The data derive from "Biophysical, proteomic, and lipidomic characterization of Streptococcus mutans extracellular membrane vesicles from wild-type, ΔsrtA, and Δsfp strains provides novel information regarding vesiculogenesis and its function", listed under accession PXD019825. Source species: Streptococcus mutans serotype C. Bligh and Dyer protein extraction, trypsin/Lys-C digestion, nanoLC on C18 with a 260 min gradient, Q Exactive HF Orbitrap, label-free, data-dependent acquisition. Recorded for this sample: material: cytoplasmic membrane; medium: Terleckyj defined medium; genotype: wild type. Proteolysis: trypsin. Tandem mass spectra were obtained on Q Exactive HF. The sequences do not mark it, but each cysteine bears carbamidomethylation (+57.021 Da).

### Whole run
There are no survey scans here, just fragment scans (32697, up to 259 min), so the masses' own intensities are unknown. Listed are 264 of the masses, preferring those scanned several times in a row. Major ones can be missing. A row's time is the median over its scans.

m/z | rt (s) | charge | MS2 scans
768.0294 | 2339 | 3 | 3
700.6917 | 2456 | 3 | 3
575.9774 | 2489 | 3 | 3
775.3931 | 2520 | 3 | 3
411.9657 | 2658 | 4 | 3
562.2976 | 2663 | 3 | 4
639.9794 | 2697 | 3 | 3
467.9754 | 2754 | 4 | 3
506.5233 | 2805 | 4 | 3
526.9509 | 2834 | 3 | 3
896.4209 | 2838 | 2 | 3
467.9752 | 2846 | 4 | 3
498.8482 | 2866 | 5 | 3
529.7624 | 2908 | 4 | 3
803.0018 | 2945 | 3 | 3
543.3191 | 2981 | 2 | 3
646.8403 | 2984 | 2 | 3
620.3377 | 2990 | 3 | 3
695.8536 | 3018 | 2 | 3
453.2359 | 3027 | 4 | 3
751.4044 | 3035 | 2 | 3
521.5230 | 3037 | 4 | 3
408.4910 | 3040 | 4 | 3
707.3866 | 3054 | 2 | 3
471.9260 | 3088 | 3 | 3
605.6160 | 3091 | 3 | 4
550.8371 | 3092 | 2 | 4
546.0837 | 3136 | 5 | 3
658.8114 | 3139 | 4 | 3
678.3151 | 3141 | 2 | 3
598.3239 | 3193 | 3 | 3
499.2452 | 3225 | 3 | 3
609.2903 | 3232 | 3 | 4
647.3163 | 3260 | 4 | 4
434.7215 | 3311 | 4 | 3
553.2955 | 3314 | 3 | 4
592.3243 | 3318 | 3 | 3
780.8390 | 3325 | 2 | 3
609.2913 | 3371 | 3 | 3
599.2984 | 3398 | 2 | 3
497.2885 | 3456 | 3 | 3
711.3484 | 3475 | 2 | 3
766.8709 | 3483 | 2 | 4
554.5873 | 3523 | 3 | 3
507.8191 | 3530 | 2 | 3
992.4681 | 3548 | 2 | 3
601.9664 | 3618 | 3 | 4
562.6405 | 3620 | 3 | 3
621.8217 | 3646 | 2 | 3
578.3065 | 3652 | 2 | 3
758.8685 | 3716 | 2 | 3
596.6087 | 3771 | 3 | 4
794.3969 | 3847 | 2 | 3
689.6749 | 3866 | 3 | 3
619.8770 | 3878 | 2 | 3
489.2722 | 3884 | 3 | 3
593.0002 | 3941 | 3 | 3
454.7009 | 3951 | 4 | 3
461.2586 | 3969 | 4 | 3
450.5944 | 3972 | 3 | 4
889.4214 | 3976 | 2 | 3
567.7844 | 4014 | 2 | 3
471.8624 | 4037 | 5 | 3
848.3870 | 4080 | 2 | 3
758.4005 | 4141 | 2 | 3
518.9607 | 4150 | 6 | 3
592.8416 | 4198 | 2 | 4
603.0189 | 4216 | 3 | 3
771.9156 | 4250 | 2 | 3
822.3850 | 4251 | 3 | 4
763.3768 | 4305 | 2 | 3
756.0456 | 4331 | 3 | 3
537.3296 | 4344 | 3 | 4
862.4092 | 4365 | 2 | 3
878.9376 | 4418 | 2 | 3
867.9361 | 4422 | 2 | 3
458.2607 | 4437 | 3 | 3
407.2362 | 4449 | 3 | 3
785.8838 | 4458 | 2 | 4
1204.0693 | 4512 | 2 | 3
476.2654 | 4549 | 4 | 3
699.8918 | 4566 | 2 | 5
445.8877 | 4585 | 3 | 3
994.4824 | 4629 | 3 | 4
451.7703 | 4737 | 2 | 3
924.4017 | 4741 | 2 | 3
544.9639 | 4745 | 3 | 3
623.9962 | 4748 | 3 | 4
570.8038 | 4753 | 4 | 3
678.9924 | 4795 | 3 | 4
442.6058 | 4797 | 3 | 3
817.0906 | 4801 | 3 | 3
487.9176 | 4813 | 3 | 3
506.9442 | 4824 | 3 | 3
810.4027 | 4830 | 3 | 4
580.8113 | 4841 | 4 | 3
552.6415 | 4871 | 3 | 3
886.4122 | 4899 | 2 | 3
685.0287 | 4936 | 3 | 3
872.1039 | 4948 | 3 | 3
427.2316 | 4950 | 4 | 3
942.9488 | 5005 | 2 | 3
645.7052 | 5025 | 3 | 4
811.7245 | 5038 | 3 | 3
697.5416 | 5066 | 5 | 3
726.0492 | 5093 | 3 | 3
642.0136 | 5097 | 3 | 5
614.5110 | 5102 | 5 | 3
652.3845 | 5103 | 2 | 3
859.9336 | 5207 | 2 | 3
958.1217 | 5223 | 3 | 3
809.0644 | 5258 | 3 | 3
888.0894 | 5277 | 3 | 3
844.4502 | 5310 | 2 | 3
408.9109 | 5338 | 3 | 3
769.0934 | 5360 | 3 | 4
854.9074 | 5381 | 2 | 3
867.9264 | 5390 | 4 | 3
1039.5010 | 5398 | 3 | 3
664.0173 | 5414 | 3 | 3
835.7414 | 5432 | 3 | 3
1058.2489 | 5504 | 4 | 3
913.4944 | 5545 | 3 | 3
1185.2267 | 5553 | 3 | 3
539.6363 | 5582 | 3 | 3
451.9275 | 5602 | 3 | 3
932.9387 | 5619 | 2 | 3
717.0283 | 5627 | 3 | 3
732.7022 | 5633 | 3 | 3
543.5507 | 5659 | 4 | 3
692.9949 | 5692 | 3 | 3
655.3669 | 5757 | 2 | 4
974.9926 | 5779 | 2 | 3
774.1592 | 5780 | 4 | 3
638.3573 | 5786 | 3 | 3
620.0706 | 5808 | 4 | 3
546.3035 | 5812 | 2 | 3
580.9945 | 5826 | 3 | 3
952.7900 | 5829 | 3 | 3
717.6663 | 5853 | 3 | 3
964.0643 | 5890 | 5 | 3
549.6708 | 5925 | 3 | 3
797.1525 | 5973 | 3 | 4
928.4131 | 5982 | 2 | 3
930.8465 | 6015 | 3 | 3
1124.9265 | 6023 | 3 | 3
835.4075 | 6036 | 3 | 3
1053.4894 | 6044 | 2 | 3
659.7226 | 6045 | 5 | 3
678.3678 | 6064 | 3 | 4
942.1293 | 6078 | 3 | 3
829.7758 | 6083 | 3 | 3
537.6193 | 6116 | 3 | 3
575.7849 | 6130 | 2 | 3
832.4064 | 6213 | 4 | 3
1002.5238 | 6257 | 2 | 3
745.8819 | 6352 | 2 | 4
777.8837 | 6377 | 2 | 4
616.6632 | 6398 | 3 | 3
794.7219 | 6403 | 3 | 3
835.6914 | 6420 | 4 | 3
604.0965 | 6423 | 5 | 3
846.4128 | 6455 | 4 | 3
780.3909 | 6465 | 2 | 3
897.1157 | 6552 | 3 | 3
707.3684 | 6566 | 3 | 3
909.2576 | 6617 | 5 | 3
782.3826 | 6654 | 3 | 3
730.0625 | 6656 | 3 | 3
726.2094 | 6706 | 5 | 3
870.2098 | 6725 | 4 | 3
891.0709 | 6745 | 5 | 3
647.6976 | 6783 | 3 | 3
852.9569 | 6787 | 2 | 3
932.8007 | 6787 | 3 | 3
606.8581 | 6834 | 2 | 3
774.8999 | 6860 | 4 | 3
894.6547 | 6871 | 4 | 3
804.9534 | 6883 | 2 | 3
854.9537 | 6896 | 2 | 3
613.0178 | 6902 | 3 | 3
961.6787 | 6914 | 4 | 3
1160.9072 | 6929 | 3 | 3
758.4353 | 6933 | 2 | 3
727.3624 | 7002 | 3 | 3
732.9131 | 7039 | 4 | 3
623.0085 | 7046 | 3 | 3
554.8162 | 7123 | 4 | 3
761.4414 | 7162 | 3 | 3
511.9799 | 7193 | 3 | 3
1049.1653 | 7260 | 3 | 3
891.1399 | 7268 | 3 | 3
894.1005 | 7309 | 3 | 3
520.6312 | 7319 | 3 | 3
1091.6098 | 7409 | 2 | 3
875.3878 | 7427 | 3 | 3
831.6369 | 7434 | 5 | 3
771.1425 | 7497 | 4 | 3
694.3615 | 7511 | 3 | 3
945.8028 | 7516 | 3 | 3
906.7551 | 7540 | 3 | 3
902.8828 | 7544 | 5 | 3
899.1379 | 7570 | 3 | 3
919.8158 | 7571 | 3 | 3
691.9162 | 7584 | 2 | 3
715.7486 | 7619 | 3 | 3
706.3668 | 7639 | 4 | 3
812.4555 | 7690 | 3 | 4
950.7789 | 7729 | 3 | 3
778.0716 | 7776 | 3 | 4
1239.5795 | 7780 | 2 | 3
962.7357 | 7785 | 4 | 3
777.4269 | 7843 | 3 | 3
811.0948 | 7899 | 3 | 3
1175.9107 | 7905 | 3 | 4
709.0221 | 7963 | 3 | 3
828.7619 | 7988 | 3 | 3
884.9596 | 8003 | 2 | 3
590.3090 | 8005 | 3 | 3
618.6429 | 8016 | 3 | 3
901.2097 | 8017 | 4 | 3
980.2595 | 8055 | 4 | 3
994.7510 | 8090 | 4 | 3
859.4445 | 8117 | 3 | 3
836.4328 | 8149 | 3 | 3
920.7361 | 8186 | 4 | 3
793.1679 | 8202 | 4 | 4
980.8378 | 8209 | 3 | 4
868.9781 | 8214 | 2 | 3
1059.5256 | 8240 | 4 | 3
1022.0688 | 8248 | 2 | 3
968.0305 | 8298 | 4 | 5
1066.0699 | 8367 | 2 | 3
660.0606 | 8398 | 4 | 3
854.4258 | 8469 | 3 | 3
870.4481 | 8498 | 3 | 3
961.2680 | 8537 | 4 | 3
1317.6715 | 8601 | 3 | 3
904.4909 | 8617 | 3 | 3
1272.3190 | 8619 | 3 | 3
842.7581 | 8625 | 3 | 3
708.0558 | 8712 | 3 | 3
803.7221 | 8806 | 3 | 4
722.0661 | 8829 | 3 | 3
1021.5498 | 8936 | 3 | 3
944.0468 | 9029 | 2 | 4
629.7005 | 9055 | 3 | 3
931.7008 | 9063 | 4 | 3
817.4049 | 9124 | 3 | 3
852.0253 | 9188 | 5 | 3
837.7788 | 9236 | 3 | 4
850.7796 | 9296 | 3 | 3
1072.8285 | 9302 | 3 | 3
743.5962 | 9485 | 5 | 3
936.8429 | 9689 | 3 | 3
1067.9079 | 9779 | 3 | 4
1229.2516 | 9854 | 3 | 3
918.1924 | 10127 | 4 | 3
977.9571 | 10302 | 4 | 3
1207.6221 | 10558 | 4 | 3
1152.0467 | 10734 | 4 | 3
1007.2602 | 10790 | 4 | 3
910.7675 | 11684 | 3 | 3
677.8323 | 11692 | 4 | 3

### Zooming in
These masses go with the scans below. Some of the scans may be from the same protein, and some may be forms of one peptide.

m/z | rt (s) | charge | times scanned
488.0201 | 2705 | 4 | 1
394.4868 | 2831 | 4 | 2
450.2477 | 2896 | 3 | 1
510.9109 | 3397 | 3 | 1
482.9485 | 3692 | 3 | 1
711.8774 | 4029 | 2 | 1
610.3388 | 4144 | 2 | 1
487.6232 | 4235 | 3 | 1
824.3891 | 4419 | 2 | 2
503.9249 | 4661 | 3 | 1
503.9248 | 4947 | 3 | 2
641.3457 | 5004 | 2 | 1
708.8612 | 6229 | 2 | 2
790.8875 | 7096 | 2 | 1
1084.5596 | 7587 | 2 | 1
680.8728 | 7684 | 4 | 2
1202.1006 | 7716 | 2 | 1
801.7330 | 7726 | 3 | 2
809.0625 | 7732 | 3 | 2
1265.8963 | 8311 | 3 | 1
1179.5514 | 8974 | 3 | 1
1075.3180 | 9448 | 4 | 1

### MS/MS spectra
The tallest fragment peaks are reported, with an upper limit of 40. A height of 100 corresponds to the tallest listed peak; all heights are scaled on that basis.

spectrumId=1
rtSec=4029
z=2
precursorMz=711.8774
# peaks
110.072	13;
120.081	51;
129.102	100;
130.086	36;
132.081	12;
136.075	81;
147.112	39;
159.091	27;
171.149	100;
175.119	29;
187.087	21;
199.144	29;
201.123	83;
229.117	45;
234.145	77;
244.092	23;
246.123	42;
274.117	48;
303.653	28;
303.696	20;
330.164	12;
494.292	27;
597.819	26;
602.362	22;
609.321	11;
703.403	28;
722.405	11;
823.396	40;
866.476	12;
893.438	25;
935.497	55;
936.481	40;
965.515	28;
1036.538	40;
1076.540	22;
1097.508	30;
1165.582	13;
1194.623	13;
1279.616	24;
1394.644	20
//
Putative peptide: DLTQDKIDFLSK
Estimated probability: 99%
Source protein: 4-alpha-glucanotransferase (malQ, Q8DT30) (or a close relative)
Peak labels: y1-H2O at 129.102, a2 at 201.123, y2 at 234.145, immonium F at 120.081, b2 at 229.117, y1 at 147.112, y1-NH3 at 130.086, y8 at 965.515, y4 at 494.292, y10(2+) at 597.819, y10 at 1194.623, b3 at 330.164, y6 at 722.405, y5 at 609.321

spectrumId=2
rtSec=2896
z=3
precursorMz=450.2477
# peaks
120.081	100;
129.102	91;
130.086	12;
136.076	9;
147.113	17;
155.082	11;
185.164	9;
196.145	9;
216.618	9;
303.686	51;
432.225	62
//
Putative peptide: QLLKETGFPGMK
Estimated probability: 60%
Source protein: 4-alpha-glucanotransferase (malQ, Q8DT30), if the peptide is right
Peak labels: immonium F at 120.081, y1-H2O at 129.102, y4 at 432.225, y1 at 147.113, y1-NH3 at 130.086, internal PG at 155.082, y4(2+) at 216.618

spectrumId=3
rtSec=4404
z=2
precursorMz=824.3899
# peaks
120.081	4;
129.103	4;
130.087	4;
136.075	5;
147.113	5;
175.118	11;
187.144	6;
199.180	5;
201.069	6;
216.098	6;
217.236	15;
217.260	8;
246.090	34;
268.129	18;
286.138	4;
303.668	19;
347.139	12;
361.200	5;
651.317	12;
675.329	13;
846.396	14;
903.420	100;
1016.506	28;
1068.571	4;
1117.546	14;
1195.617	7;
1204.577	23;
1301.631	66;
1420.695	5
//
Putative peptide: MNTPSTIGGNWQWR
Estimated probability: 99%
Source protein: 4-alpha-glucanotransferase (malQ, Q8DT30)
Peak labels: y7 at 903.420, y11 at 1301.631, b2 at 246.090, y8 at 1016.506, y10 at 1204.577, internal TPS-H2O at 268.129, y6 at 846.396, y9 at 1117.546, y4 at 675.329, b3 at 347.139, y11(2+) at 651.317, y1 at 175.118, internal NT at 216.098, y2 at 361.200, internal TPS at 286.138

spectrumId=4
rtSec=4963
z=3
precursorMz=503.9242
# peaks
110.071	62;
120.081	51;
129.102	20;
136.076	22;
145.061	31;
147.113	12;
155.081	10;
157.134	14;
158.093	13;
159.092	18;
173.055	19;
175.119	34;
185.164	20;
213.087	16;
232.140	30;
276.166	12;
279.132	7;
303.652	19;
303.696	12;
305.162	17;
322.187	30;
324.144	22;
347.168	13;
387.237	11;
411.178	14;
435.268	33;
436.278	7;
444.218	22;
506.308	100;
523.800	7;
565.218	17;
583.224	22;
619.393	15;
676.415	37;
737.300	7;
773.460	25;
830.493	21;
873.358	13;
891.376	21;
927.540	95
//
Putative peptide: N(deam)GSWHPGPGIALFR
Estimated probability: 95%
Source protein: 4-alpha-glucanotransferase (malQ, Q8DT30)
Peak labels: y4 at 506.308, y9 at 927.540, immonium H at 110.071, immonium F at 120.081, y6 at 676.415, y1 at 175.119, y3 at 435.268, a2 at 145.061, y2 at 322.187, y7 at 773.460, b5 at 583.224, internal WH at 324.144, y8 at 830.493, b9 at 891.376, b2 at 173.055, immonium W at 159.092, b5-H2O at 565.218, y2-NH3 at 305.162, y5 at 619.393, internal SWH at 411.178, y1-NH3 at 158.093, b9-H2O at 873.358, y7(2+) at 387.237, internal PG at 155.081, b7 at 737.300

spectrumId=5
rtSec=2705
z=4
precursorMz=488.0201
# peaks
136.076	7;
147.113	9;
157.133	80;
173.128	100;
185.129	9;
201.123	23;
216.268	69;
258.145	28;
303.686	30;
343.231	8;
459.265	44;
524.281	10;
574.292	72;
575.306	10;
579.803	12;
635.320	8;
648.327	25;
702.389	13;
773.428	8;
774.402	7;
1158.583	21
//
Putative peptide: AISIGIVHGADAAAKN(deam)GNIR
Estimated probability: 90%
Source protein: PTS mannose/fructose/sorbose transporter subunit IIC (IGS65_009090, A0AAX1K234)
Peak labels: internal IS-CO at 173.128, a2 at 157.133, y5 at 574.292, y4 at 459.265, internal SIG at 258.145, y13(2+) at 648.327, internal IS at 201.123, y12 at 1158.583, y6 at 702.389, y12(2+) at 579.803, b2 at 185.129, y7 at 773.428, b17(2+) at 774.402

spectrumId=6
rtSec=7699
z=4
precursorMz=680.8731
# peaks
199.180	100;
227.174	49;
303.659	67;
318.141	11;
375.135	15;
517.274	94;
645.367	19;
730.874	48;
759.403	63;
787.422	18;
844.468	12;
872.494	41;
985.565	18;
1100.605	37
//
Putative peptide: LLFSTVSNTAILTMQDLLNKPASSR
Estimated probability: 90%
Source protein: 4-alpha-glucanotransferase (malQ, Q8DT30)
Peak labels: a2 at 199.180, y5 at 517.274, y7 at 759.403, b2 at 227.174, y13(2+) at 730.874, y8 at 872.494, y10 at 1100.605, y6 at 645.367, y14(2+) at 787.422, y9 at 985.565, internal MQD at 375.135, b8-H2O at 844.468

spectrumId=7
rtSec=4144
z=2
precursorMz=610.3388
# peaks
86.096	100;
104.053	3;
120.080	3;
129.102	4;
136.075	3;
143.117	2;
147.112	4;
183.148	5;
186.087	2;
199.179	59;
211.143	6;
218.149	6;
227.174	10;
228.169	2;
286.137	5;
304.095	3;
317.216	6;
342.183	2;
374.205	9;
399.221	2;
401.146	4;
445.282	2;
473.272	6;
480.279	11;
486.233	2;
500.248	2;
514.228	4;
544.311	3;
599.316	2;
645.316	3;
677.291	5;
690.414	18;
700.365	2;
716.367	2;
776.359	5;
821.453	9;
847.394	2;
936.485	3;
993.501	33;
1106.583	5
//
Putative peptide: IIGDMPIYVAK
Estimated probability: 99%
Source protein: 4-alpha-glucanotransferase (malQ, Q8DT30)
Peak labels: immonium L/I at 86.096, a2 at 199.179, y9 at 993.501, y6 at 690.414, y4 at 480.279, b2 at 227.174, y7 at 821.453, internal PIY at 374.205, y3 at 317.216, internal PIYV at 473.272, internal PI at 211.143, y2 at 218.149, y10 at 1106.583, internal PI-CO at 183.148, internal IGD at 286.137, y1-H2O at 129.102, internal GDMP at 401.146, y1 at 147.112, y8 at 936.485, immonium M at 104.053, immonium Y at 136.075, internal GDM at 304.095, internal PIYVA at 544.311, internal MPI at 342.183, b4 at 399.221

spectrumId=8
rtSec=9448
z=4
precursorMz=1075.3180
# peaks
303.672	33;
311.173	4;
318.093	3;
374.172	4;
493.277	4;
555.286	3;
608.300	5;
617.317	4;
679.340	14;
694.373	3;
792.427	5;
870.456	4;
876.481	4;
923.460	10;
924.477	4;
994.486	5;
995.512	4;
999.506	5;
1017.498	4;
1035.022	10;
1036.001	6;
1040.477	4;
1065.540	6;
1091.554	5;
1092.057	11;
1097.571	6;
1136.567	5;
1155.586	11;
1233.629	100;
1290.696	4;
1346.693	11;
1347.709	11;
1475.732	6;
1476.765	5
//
Putative peptide: no confident match

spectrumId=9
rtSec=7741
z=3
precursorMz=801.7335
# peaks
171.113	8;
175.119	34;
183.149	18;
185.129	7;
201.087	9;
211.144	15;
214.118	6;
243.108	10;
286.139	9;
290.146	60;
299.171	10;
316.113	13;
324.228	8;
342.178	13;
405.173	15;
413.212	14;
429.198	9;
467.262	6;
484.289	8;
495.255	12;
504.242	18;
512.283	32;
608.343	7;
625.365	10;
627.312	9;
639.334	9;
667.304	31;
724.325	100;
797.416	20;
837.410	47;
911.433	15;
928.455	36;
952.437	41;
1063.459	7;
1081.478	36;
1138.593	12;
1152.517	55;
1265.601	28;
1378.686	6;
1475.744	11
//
Putative peptide: AVQNVLGDMPIIAEDLGYVDDR
Estimated probability: 99%
Source protein: 4-alpha-glucanotransferase (malQ, Q8DT30)
Peak labels: y6 at 724.325, y2 at 290.146, y10 at 1152.517, y7 at 837.410, y8 at 952.437, y9 at 1081.478, b9 at 928.455, y1 at 175.119, b5 at 512.283, y5 at 667.304, y11 at 1265.601, b8 at 797.416, internal PI-CO at 183.149, y4 at 504.242, y3 at 405.173, b9-NH3 at 911.433, internal PI at 211.144, b4 at 413.212, internal VQN at 342.178, internal AED at 316.113, b11 at 1138.593, b5-NH3 at 495.255, y13 at 1475.744, b6 at 625.365, b3 at 299.171, internal QN at 243.108, internal PIIAED at 639.334, internal LGD at 286.139, internal IAED at 429.198, internal AE at 201.087, a5 at 484.289, internal PII at 324.228, b2 at 171.113, internal IA at 185.129, b6-NH3 at 608.343, y12 at 1378.686, internal NV at 214.118

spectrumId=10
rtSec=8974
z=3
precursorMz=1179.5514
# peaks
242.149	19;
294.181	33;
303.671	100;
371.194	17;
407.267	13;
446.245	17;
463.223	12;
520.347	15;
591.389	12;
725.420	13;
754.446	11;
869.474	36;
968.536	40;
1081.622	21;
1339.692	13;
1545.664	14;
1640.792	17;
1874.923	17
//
Putative peptide: LQEAGLLDEDDYNSVSFGEDEEIVDYALLFK
Estimated probability: 90%
Source protein: 4-alpha-glucanotransferase (malQ, Q8DT30)
Peak labels: y8 at 968.536, y7 at 869.474, y2 at 294.181, y9 at 1081.622, b2 at 242.149, b3 at 371.194, y14 at 1640.792, y16 at 1874.923, y4 at 520.347, b14-H2O at 1545.664, y11 at 1339.692, y3 at 407.267, b7 at 725.420, y5 at 591.389, y6 at 754.446

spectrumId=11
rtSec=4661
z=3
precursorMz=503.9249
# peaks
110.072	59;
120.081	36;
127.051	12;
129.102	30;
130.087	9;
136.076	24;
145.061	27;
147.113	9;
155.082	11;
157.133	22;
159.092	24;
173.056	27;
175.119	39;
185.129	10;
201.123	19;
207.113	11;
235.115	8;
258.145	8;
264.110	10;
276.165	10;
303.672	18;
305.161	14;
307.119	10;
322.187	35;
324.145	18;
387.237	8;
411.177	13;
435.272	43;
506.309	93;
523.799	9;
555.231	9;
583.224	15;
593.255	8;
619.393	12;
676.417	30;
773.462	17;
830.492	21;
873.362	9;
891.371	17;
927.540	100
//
The same precursor as scan 4, but 5 min earlier. Shared peaks include scan 4's y3, y4, y5, y6, y7, y7(2+), y8 and y9.
Putative peptide: N(deam)GSWHPGPGIALFR
Estimated probability: 95%
Source protein: 4-alpha-glucanotransferase (malQ, Q8DT30)
Peak labels: y9 at 927.540, y4 at 506.309, immonium H at 110.072, y3 at 435.272, y1 at 175.119, immonium F at 120.081, y2 at 322.187, y6 at 676.417, b2 at 173.056, a2 at 145.061, immonium W at 159.092, internal IA-CO at 157.133, y8 at 830.492, internal WH at 324.145, b9 at 891.371, y7 at 773.462, b5 at 583.224, y2-NH3 at 305.161, internal SWH at 411.177, y5 at 619.393, internal PG at 155.082, internal IA at 185.129, a5 at 555.231, b9-H2O at 873.362, y7(2+) at 387.237

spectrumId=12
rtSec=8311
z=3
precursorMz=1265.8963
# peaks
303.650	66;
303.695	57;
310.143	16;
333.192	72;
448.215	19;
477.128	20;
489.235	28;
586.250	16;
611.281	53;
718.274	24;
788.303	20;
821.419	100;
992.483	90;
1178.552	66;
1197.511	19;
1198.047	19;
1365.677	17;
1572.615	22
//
Putative peptide: MDDDLQPLSVAGCPPDEFSDEGQLWGNPIYDWK at M+1
Estimated probability: 85%
Source protein: 4-alpha-glucanotransferase (malQ, Q8DT30)
Peak labels: y6 at 821.419, y8 at 992.483, y2 at 333.192, y9 at 1178.552, y4 at 611.281, internal PIYD at 489.235, b6 at 718.274, b4 at 477.128, y3 at 448.215, internal PPDEF at 586.250

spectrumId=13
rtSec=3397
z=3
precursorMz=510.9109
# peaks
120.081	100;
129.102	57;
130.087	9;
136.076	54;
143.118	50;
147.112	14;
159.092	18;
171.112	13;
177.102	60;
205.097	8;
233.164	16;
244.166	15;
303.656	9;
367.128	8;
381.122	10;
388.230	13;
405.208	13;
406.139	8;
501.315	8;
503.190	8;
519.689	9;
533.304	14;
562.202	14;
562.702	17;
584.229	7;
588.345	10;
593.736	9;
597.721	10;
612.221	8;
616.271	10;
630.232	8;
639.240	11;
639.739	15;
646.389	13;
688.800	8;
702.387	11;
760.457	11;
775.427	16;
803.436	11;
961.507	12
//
Putative peptide: GFSDYWEIKGNSK
Estimated probability: 99%
Source protein: 4-alpha-glucanotransferase (malQ, Q8DT30)
Peak labels: immonium F at 120.081, a2 at 177.102, y1-H2O at 129.102, immonium Y at 136.076, immonium W at 159.092, y7 at 775.427, y1 at 147.112, y5 at 533.304, y6 at 646.389, y4 at 405.208, y8 at 961.507, y1-NH3 at 130.087, b2 at 205.097
Likely interfering peptide: SGM(ox)NPLITNSLVNR (3+, m/z 511.27): y3 at 388.230, b4 at 406.139, y4 at 501.315, b5 at 503.190, y5 at 588.345, b6 at 616.271, y6 at 702.387, y7 at 803.436

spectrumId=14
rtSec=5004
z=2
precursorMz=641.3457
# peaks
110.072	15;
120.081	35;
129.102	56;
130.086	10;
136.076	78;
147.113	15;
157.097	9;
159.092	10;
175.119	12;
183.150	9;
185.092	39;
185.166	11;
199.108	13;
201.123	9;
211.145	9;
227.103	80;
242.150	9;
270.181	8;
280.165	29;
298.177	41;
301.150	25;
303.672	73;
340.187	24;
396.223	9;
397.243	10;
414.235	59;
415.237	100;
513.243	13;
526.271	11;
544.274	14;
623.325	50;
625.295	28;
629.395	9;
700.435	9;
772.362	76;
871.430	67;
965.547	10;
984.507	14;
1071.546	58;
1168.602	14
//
Putative peptide: IPSIVFSESFR
Estimated probability: 99%
Source protein: AB hydrolase-1 domain-containing protein (A0A0H5AVS2)
Peak labels: y6 at 772.362, y7 at 871.430, y9 at 1071.546, b3 at 298.177, immonium F at 120.081, b3-H2O at 280.165, y5 at 625.295, y8 at 984.507, y10 at 1168.602, y1 at 175.119, internal PSIV at 397.243, b2 at 211.145, a2 at 183.150, a3 at 270.181

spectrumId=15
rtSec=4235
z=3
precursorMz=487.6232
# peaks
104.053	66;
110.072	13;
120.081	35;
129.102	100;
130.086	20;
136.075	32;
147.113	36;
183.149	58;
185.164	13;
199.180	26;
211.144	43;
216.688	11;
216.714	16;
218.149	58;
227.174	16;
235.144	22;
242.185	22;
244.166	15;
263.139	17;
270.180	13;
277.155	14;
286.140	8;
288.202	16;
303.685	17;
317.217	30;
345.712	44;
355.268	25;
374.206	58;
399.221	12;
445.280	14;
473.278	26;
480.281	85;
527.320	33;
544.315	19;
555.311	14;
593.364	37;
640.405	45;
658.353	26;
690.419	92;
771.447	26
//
Relative to scan 7, this peptide measures about 241.18 Da heavier. The peaks in common include that scan's y1, y2, y3, y4 and y6. Shifted by that mass: scan 7's b4 to 640.405 (b6 here).
Putative peptide: IKIIGDMPIYVAK
Estimated probability: 99%
Source protein: 4-alpha-glucanotransferase (malQ, Q8DT30)
Peak labels: y1-H2O at 129.102, y6 at 690.419, y4 at 480.281, immonium M at 104.053, y2 at 218.149, internal PIY at 374.206, internal PI-CO at 183.149, b6 at 640.405, y6(2+) at 345.712, internal PI at 211.144, y5 at 593.364, y1 at 147.113, immonium Y at 136.075, y3 at 317.217, internal PIYV at 473.278, internal II-CO at 199.180, b7 at 771.447, b3 at 355.268, b2 at 242.185, internal YV-CO at 235.144, y1-NH3 at 130.086, internal PIYVA at 544.315, internal YV at 263.139, internal II at 227.174, internal IY at 277.155, internal IIGD at 399.221, internal IGD at 286.140

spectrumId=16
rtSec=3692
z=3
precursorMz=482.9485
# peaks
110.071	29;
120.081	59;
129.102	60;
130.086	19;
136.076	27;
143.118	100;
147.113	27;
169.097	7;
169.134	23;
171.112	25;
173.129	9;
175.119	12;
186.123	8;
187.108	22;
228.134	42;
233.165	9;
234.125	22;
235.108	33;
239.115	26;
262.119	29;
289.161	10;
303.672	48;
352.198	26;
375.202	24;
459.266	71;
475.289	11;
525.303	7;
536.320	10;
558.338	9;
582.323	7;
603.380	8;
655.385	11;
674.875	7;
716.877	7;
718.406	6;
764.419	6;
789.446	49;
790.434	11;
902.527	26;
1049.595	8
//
Putative peptide: AVINFLADKTNLK
Estimated probability: 99%
Source protein: 4-alpha-glucanotransferase (malQ, Q8DT30)
Peak labels: a2 at 143.118, y1-H2O at 129.102, immonium F at 120.081, y7 at 789.446, y1 at 147.113, y8 at 902.527, b2 at 171.112, internal INF at 375.202, y1-NH3 at 130.086, y4 at 475.289, y9 at 1049.595, y5 at 603.380, y9(2+) at 525.303, y10(2+) at 582.323, y6 at 718.406
Likely interfering peptide: THLLAIKGPLETPVGGGIR (4+, m/z 483.04): y1 at 175.119, b2 at 239.115, b3 at 352.198, y5 at 459.266, b5 at 536.320, y6 at 558.338, y7 at 655.385

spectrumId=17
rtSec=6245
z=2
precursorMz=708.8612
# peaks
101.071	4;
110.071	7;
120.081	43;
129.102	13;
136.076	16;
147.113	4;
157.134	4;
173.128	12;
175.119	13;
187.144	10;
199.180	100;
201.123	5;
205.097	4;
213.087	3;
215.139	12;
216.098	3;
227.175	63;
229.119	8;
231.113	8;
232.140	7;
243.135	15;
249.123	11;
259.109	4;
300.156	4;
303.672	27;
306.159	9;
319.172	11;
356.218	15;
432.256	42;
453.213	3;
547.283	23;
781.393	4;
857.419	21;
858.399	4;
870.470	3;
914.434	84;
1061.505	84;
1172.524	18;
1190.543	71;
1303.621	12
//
Putative peptide: ILEFGFYDLSGR
Estimated probability: 99%
Source protein: 4-alpha-glucanotransferase (malQ, Q8DT30)
Peak labels: a2 at 199.180, y9 at 1061.505, y8 at 914.434, y10 at 1190.543, b2 at 227.175, immonium F at 120.081, y4 at 432.256, y5 at 547.283, y7 at 857.419, immonium Y at 136.076, internal LE at 243.135, b3 at 356.218, y1 at 175.119, internal LE-CO at 215.139, y11 at 1303.621, internal LS-CO at 173.128, y3 at 319.172, internal DL at 229.119, y2 at 232.140, internal LS at 201.123, internal FG at 205.097

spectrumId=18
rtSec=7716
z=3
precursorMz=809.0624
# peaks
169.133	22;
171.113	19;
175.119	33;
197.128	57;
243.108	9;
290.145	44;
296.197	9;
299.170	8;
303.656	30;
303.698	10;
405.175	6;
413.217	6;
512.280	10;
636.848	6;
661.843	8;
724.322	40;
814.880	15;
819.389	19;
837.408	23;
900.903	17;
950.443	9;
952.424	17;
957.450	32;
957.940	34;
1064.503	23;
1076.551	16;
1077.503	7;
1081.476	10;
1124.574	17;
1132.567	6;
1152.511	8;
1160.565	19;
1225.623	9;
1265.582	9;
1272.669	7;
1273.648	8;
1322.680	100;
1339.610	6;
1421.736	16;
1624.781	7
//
Against scan 9, this peptide measures about 21.99 Da heavier. Shared peaks include that scan's y2, y3, y6, y7, y8, y9, y10 and y11. Shifted by that mass: scan 9's b8 to 819.389, b9 to 950.443, b11 to 1160.565.
Putative peptide: AVQNVLGDMPIIAEDLGYVDDR + a sodium ion in place of a proton (+21.982 Da) (site open)
Estimated probability: 90%
Source protein: 4-alpha-glucanotransferase (malQ, Q8DT30)
Peak labels: y2 at 290.145, y6 at 724.322, y1 at 175.119, y17(2+) at 957.450, y7 at 837.408, b8 at 819.389, b11 at 1160.565, b2 at 171.113, y16(2+) at 900.903, y8 at 952.424, b5 at 512.280, y9 at 1081.476, internal QN at 243.108, b9 at 950.443, y11 at 1265.582, y10 at 1152.511, b3 at 299.170, b12 at 1273.648, b4 at 413.217, y3 at 405.175

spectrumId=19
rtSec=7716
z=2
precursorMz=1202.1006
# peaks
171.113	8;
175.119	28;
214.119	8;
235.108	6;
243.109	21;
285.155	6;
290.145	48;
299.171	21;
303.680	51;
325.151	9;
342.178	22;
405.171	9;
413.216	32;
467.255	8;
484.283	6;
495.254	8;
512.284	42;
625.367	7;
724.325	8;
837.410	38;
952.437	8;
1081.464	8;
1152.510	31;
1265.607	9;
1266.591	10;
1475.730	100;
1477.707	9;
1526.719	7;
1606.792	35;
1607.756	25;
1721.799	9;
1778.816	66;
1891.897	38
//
Same neutral mass as scan 9, at another charge and at about the same time. The peaks in common include that scan's y3, y6, y7, y8, y9, y10, y11 and y13.
Putative peptide: AVQNVLGDMPIIAEDLGYVDDR
Estimated probability: 99%
Source protein: 4-alpha-glucanotransferase (malQ, Q8DT30)
Peak labels: y13 at 1475.730, y16 at 1778.816, y2 at 290.145, b5 at 512.284, y7 at 837.410, y17 at 1891.897, y14 at 1606.792, b4 at 413.216, y10 at 1152.510, y1 at 175.119, internal VQN at 342.178, internal QN at 243.109, b3 at 299.171, y11 at 1265.607, y3 at 405.171, y15 at 1721.799, y6 at 724.325, y9 at 1081.464, b5-NH3 at 495.254, b2 at 171.113, y8 at 952.437, internal NV at 214.119, b6 at 625.367

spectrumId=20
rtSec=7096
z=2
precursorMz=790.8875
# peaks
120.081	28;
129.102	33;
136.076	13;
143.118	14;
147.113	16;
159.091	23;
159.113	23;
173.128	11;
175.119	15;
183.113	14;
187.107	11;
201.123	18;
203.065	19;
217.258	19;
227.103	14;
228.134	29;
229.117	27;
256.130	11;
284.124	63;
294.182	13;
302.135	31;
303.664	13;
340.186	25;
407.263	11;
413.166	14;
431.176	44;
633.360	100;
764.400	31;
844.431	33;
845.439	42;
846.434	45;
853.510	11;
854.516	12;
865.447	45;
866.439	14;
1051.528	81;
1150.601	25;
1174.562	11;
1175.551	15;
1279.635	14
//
Putative peptide: DSVEVWTMPELFK
Estimated probability: 99%
Source protein: 4-alpha-glucanotransferase (malQ, Q8DT30)
Peak labels: y5 at 633.360, y8 at 1051.528, b3-H2O at 284.124, y7 at 865.447, b4 at 431.176, y1-H2O at 129.102, y6 at 764.400, b3 at 302.135, immonium F at 120.081, internal VE at 229.117, internal PEL at 340.186, y9 at 1150.601, immonium W at 159.091, internal SV-CO at 159.113, b2 at 203.065, internal VE-CO at 201.123, y1 at 147.113, y10 at 1279.635, internal PE at 227.103, b4-H2O at 413.166, y2 at 294.182, internal SV at 187.107, y3 at 407.263

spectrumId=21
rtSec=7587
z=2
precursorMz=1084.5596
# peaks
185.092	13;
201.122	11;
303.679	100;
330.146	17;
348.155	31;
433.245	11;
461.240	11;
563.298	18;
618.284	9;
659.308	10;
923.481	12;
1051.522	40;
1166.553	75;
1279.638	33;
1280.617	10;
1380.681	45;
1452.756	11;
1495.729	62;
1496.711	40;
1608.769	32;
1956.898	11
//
Putative peptide: VLPSYIDTIDQNFVGSLMR
Estimated probability: 90%
Source protein: UPF0298 protein SMU_1670c (SMU_1670c, Q8DST9)
Peak labels: y10 at 1166.553, y13 at 1495.729, y12 at 1380.681, y9 at 1051.522, y11 at 1279.638, y14 at 1608.769, internal PSY at 348.155, y5 at 563.298, internal PS at 185.092, y8 at 923.481, internal SL at 201.122

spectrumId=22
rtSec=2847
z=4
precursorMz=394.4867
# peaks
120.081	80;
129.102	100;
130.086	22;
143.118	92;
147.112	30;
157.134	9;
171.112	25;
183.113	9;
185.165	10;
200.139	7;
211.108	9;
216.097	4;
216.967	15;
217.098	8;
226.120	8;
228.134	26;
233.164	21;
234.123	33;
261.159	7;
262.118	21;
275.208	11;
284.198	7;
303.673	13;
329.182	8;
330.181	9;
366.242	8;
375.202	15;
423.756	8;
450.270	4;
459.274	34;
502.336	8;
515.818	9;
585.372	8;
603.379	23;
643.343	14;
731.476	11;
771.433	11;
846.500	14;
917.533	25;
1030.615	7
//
Against scan 16, this peptide measures about 128.09 Da heavier. Shared peaks include that scan's b2 and y1. Shifted by that mass: that scan's y4 to 603.379 (y5 here), y5 to 731.476 (y6 here), y6 to 846.500 (y7 here), y7 to 917.533 (y8 here), y8 to 1030.615 (y9 here).
Putative peptide: AVINFLADKTNLKK
Estimated probability: 99%
Source protein: 4-alpha-glucanotransferase (malQ, Q8DT30)
Peak labels: y1-H2O at 129.102, a2 at 143.118, immonium F at 120.081, y8(2+) at 459.274, internal NF-CO at 234.123, y1 at 147.112, internal IN at 228.134, y8 at 917.533, b2 at 171.112, y5 at 603.379, y1-NH3 at 130.086, internal NF at 262.118, internal FL-CO at 233.164, internal INF at 375.202, y7 at 846.500, y6 at 731.476, y2 at 275.208, y9(2+) at 515.818, y6(2+) at 366.242, internal TNL at 329.182, y7(2+) at 423.756, y4 at 502.336, y5-H2O at 585.372, y9 at 1030.615, internal FL at 261.159, internal IN-CO at 200.139, b3 at 284.198, y8-H2O(2+) at 450.270, internal TN at 216.097

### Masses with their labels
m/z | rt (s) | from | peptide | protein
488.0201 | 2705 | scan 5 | AISIGIVHGADAAAKN(deam)GNIR | PTS mannose/fructose/sorbose transporter subunit IIC (A0AAX1K234)
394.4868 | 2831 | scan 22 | AVINFLADKTNLKK | malQ
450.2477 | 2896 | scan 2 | QLLKETGFPGMK (uncertain) | malQ, if the peptide is right
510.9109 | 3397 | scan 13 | GFSDYWEIKGNSK | malQ
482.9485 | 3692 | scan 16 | AVINFLADKTNLK | malQ
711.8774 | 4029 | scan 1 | DLTQDKIDFLSK | malQ (or a close relative)
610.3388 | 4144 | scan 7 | IIGDMPIYVAK | malQ
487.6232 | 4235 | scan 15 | IKIIGDMPIYVAK | malQ
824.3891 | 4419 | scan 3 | MNTPSTIGGNWQWR | malQ
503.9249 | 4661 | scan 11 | N(deam)GSWHPGPGIALFR | malQ
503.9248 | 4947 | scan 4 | N(deam)GSWHPGPGIALFR | malQ
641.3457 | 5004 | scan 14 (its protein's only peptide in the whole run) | IPSIVFSESFR | AB hydrolase-1 domain-containing protein (A0A0H5AVS2) (rests on one peptide)
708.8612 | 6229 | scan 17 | ILEFGFYDLSGR | malQ
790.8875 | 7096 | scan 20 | DSVEVWTMPELFK | malQ
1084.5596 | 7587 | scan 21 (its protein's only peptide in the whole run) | VLPSYIDTIDQNFVGSLMR | SMU_1670c (rests on one peptide)
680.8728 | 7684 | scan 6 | LLFSTVSNTAILTMQDLLNKPASSR | malQ
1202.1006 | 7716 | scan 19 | AVQNVLGDMPIIAEDLGYVDDR | malQ
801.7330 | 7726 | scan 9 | AVQNVLGDMPIIAEDLGYVDDR | malQ
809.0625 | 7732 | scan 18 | AVQNVLGDMPIIAEDLGYVDDR with a sodium ion in place of a proton (+21.982 Da); the site is not settled | malQ
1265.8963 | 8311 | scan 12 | MDDDLQPLSVAGCPPDEFSDEGQLWGNPIYDWK at M+1 | malQ
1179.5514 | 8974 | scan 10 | LQEAGLLDEDDYNSVSFGEDEEIVDYALLFK | malQ
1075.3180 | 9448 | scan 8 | no label | -

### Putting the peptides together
- Scans 1, 3, 4, 6, 7, 9, 10, 11, 12, 13, 15, 16, 17, 18, 19, 20 and 22: 14 peptides of 4-alpha-glucanotransferase (malQ, Q8DT30). These scans cover residues 76-106, 115-128, 211-269, 300-312, 316-351, 366-377, 435-473 and 478-489 of its 509 residues. 1 of the peptides could also come from a close relative. Scan 2 may belong here too.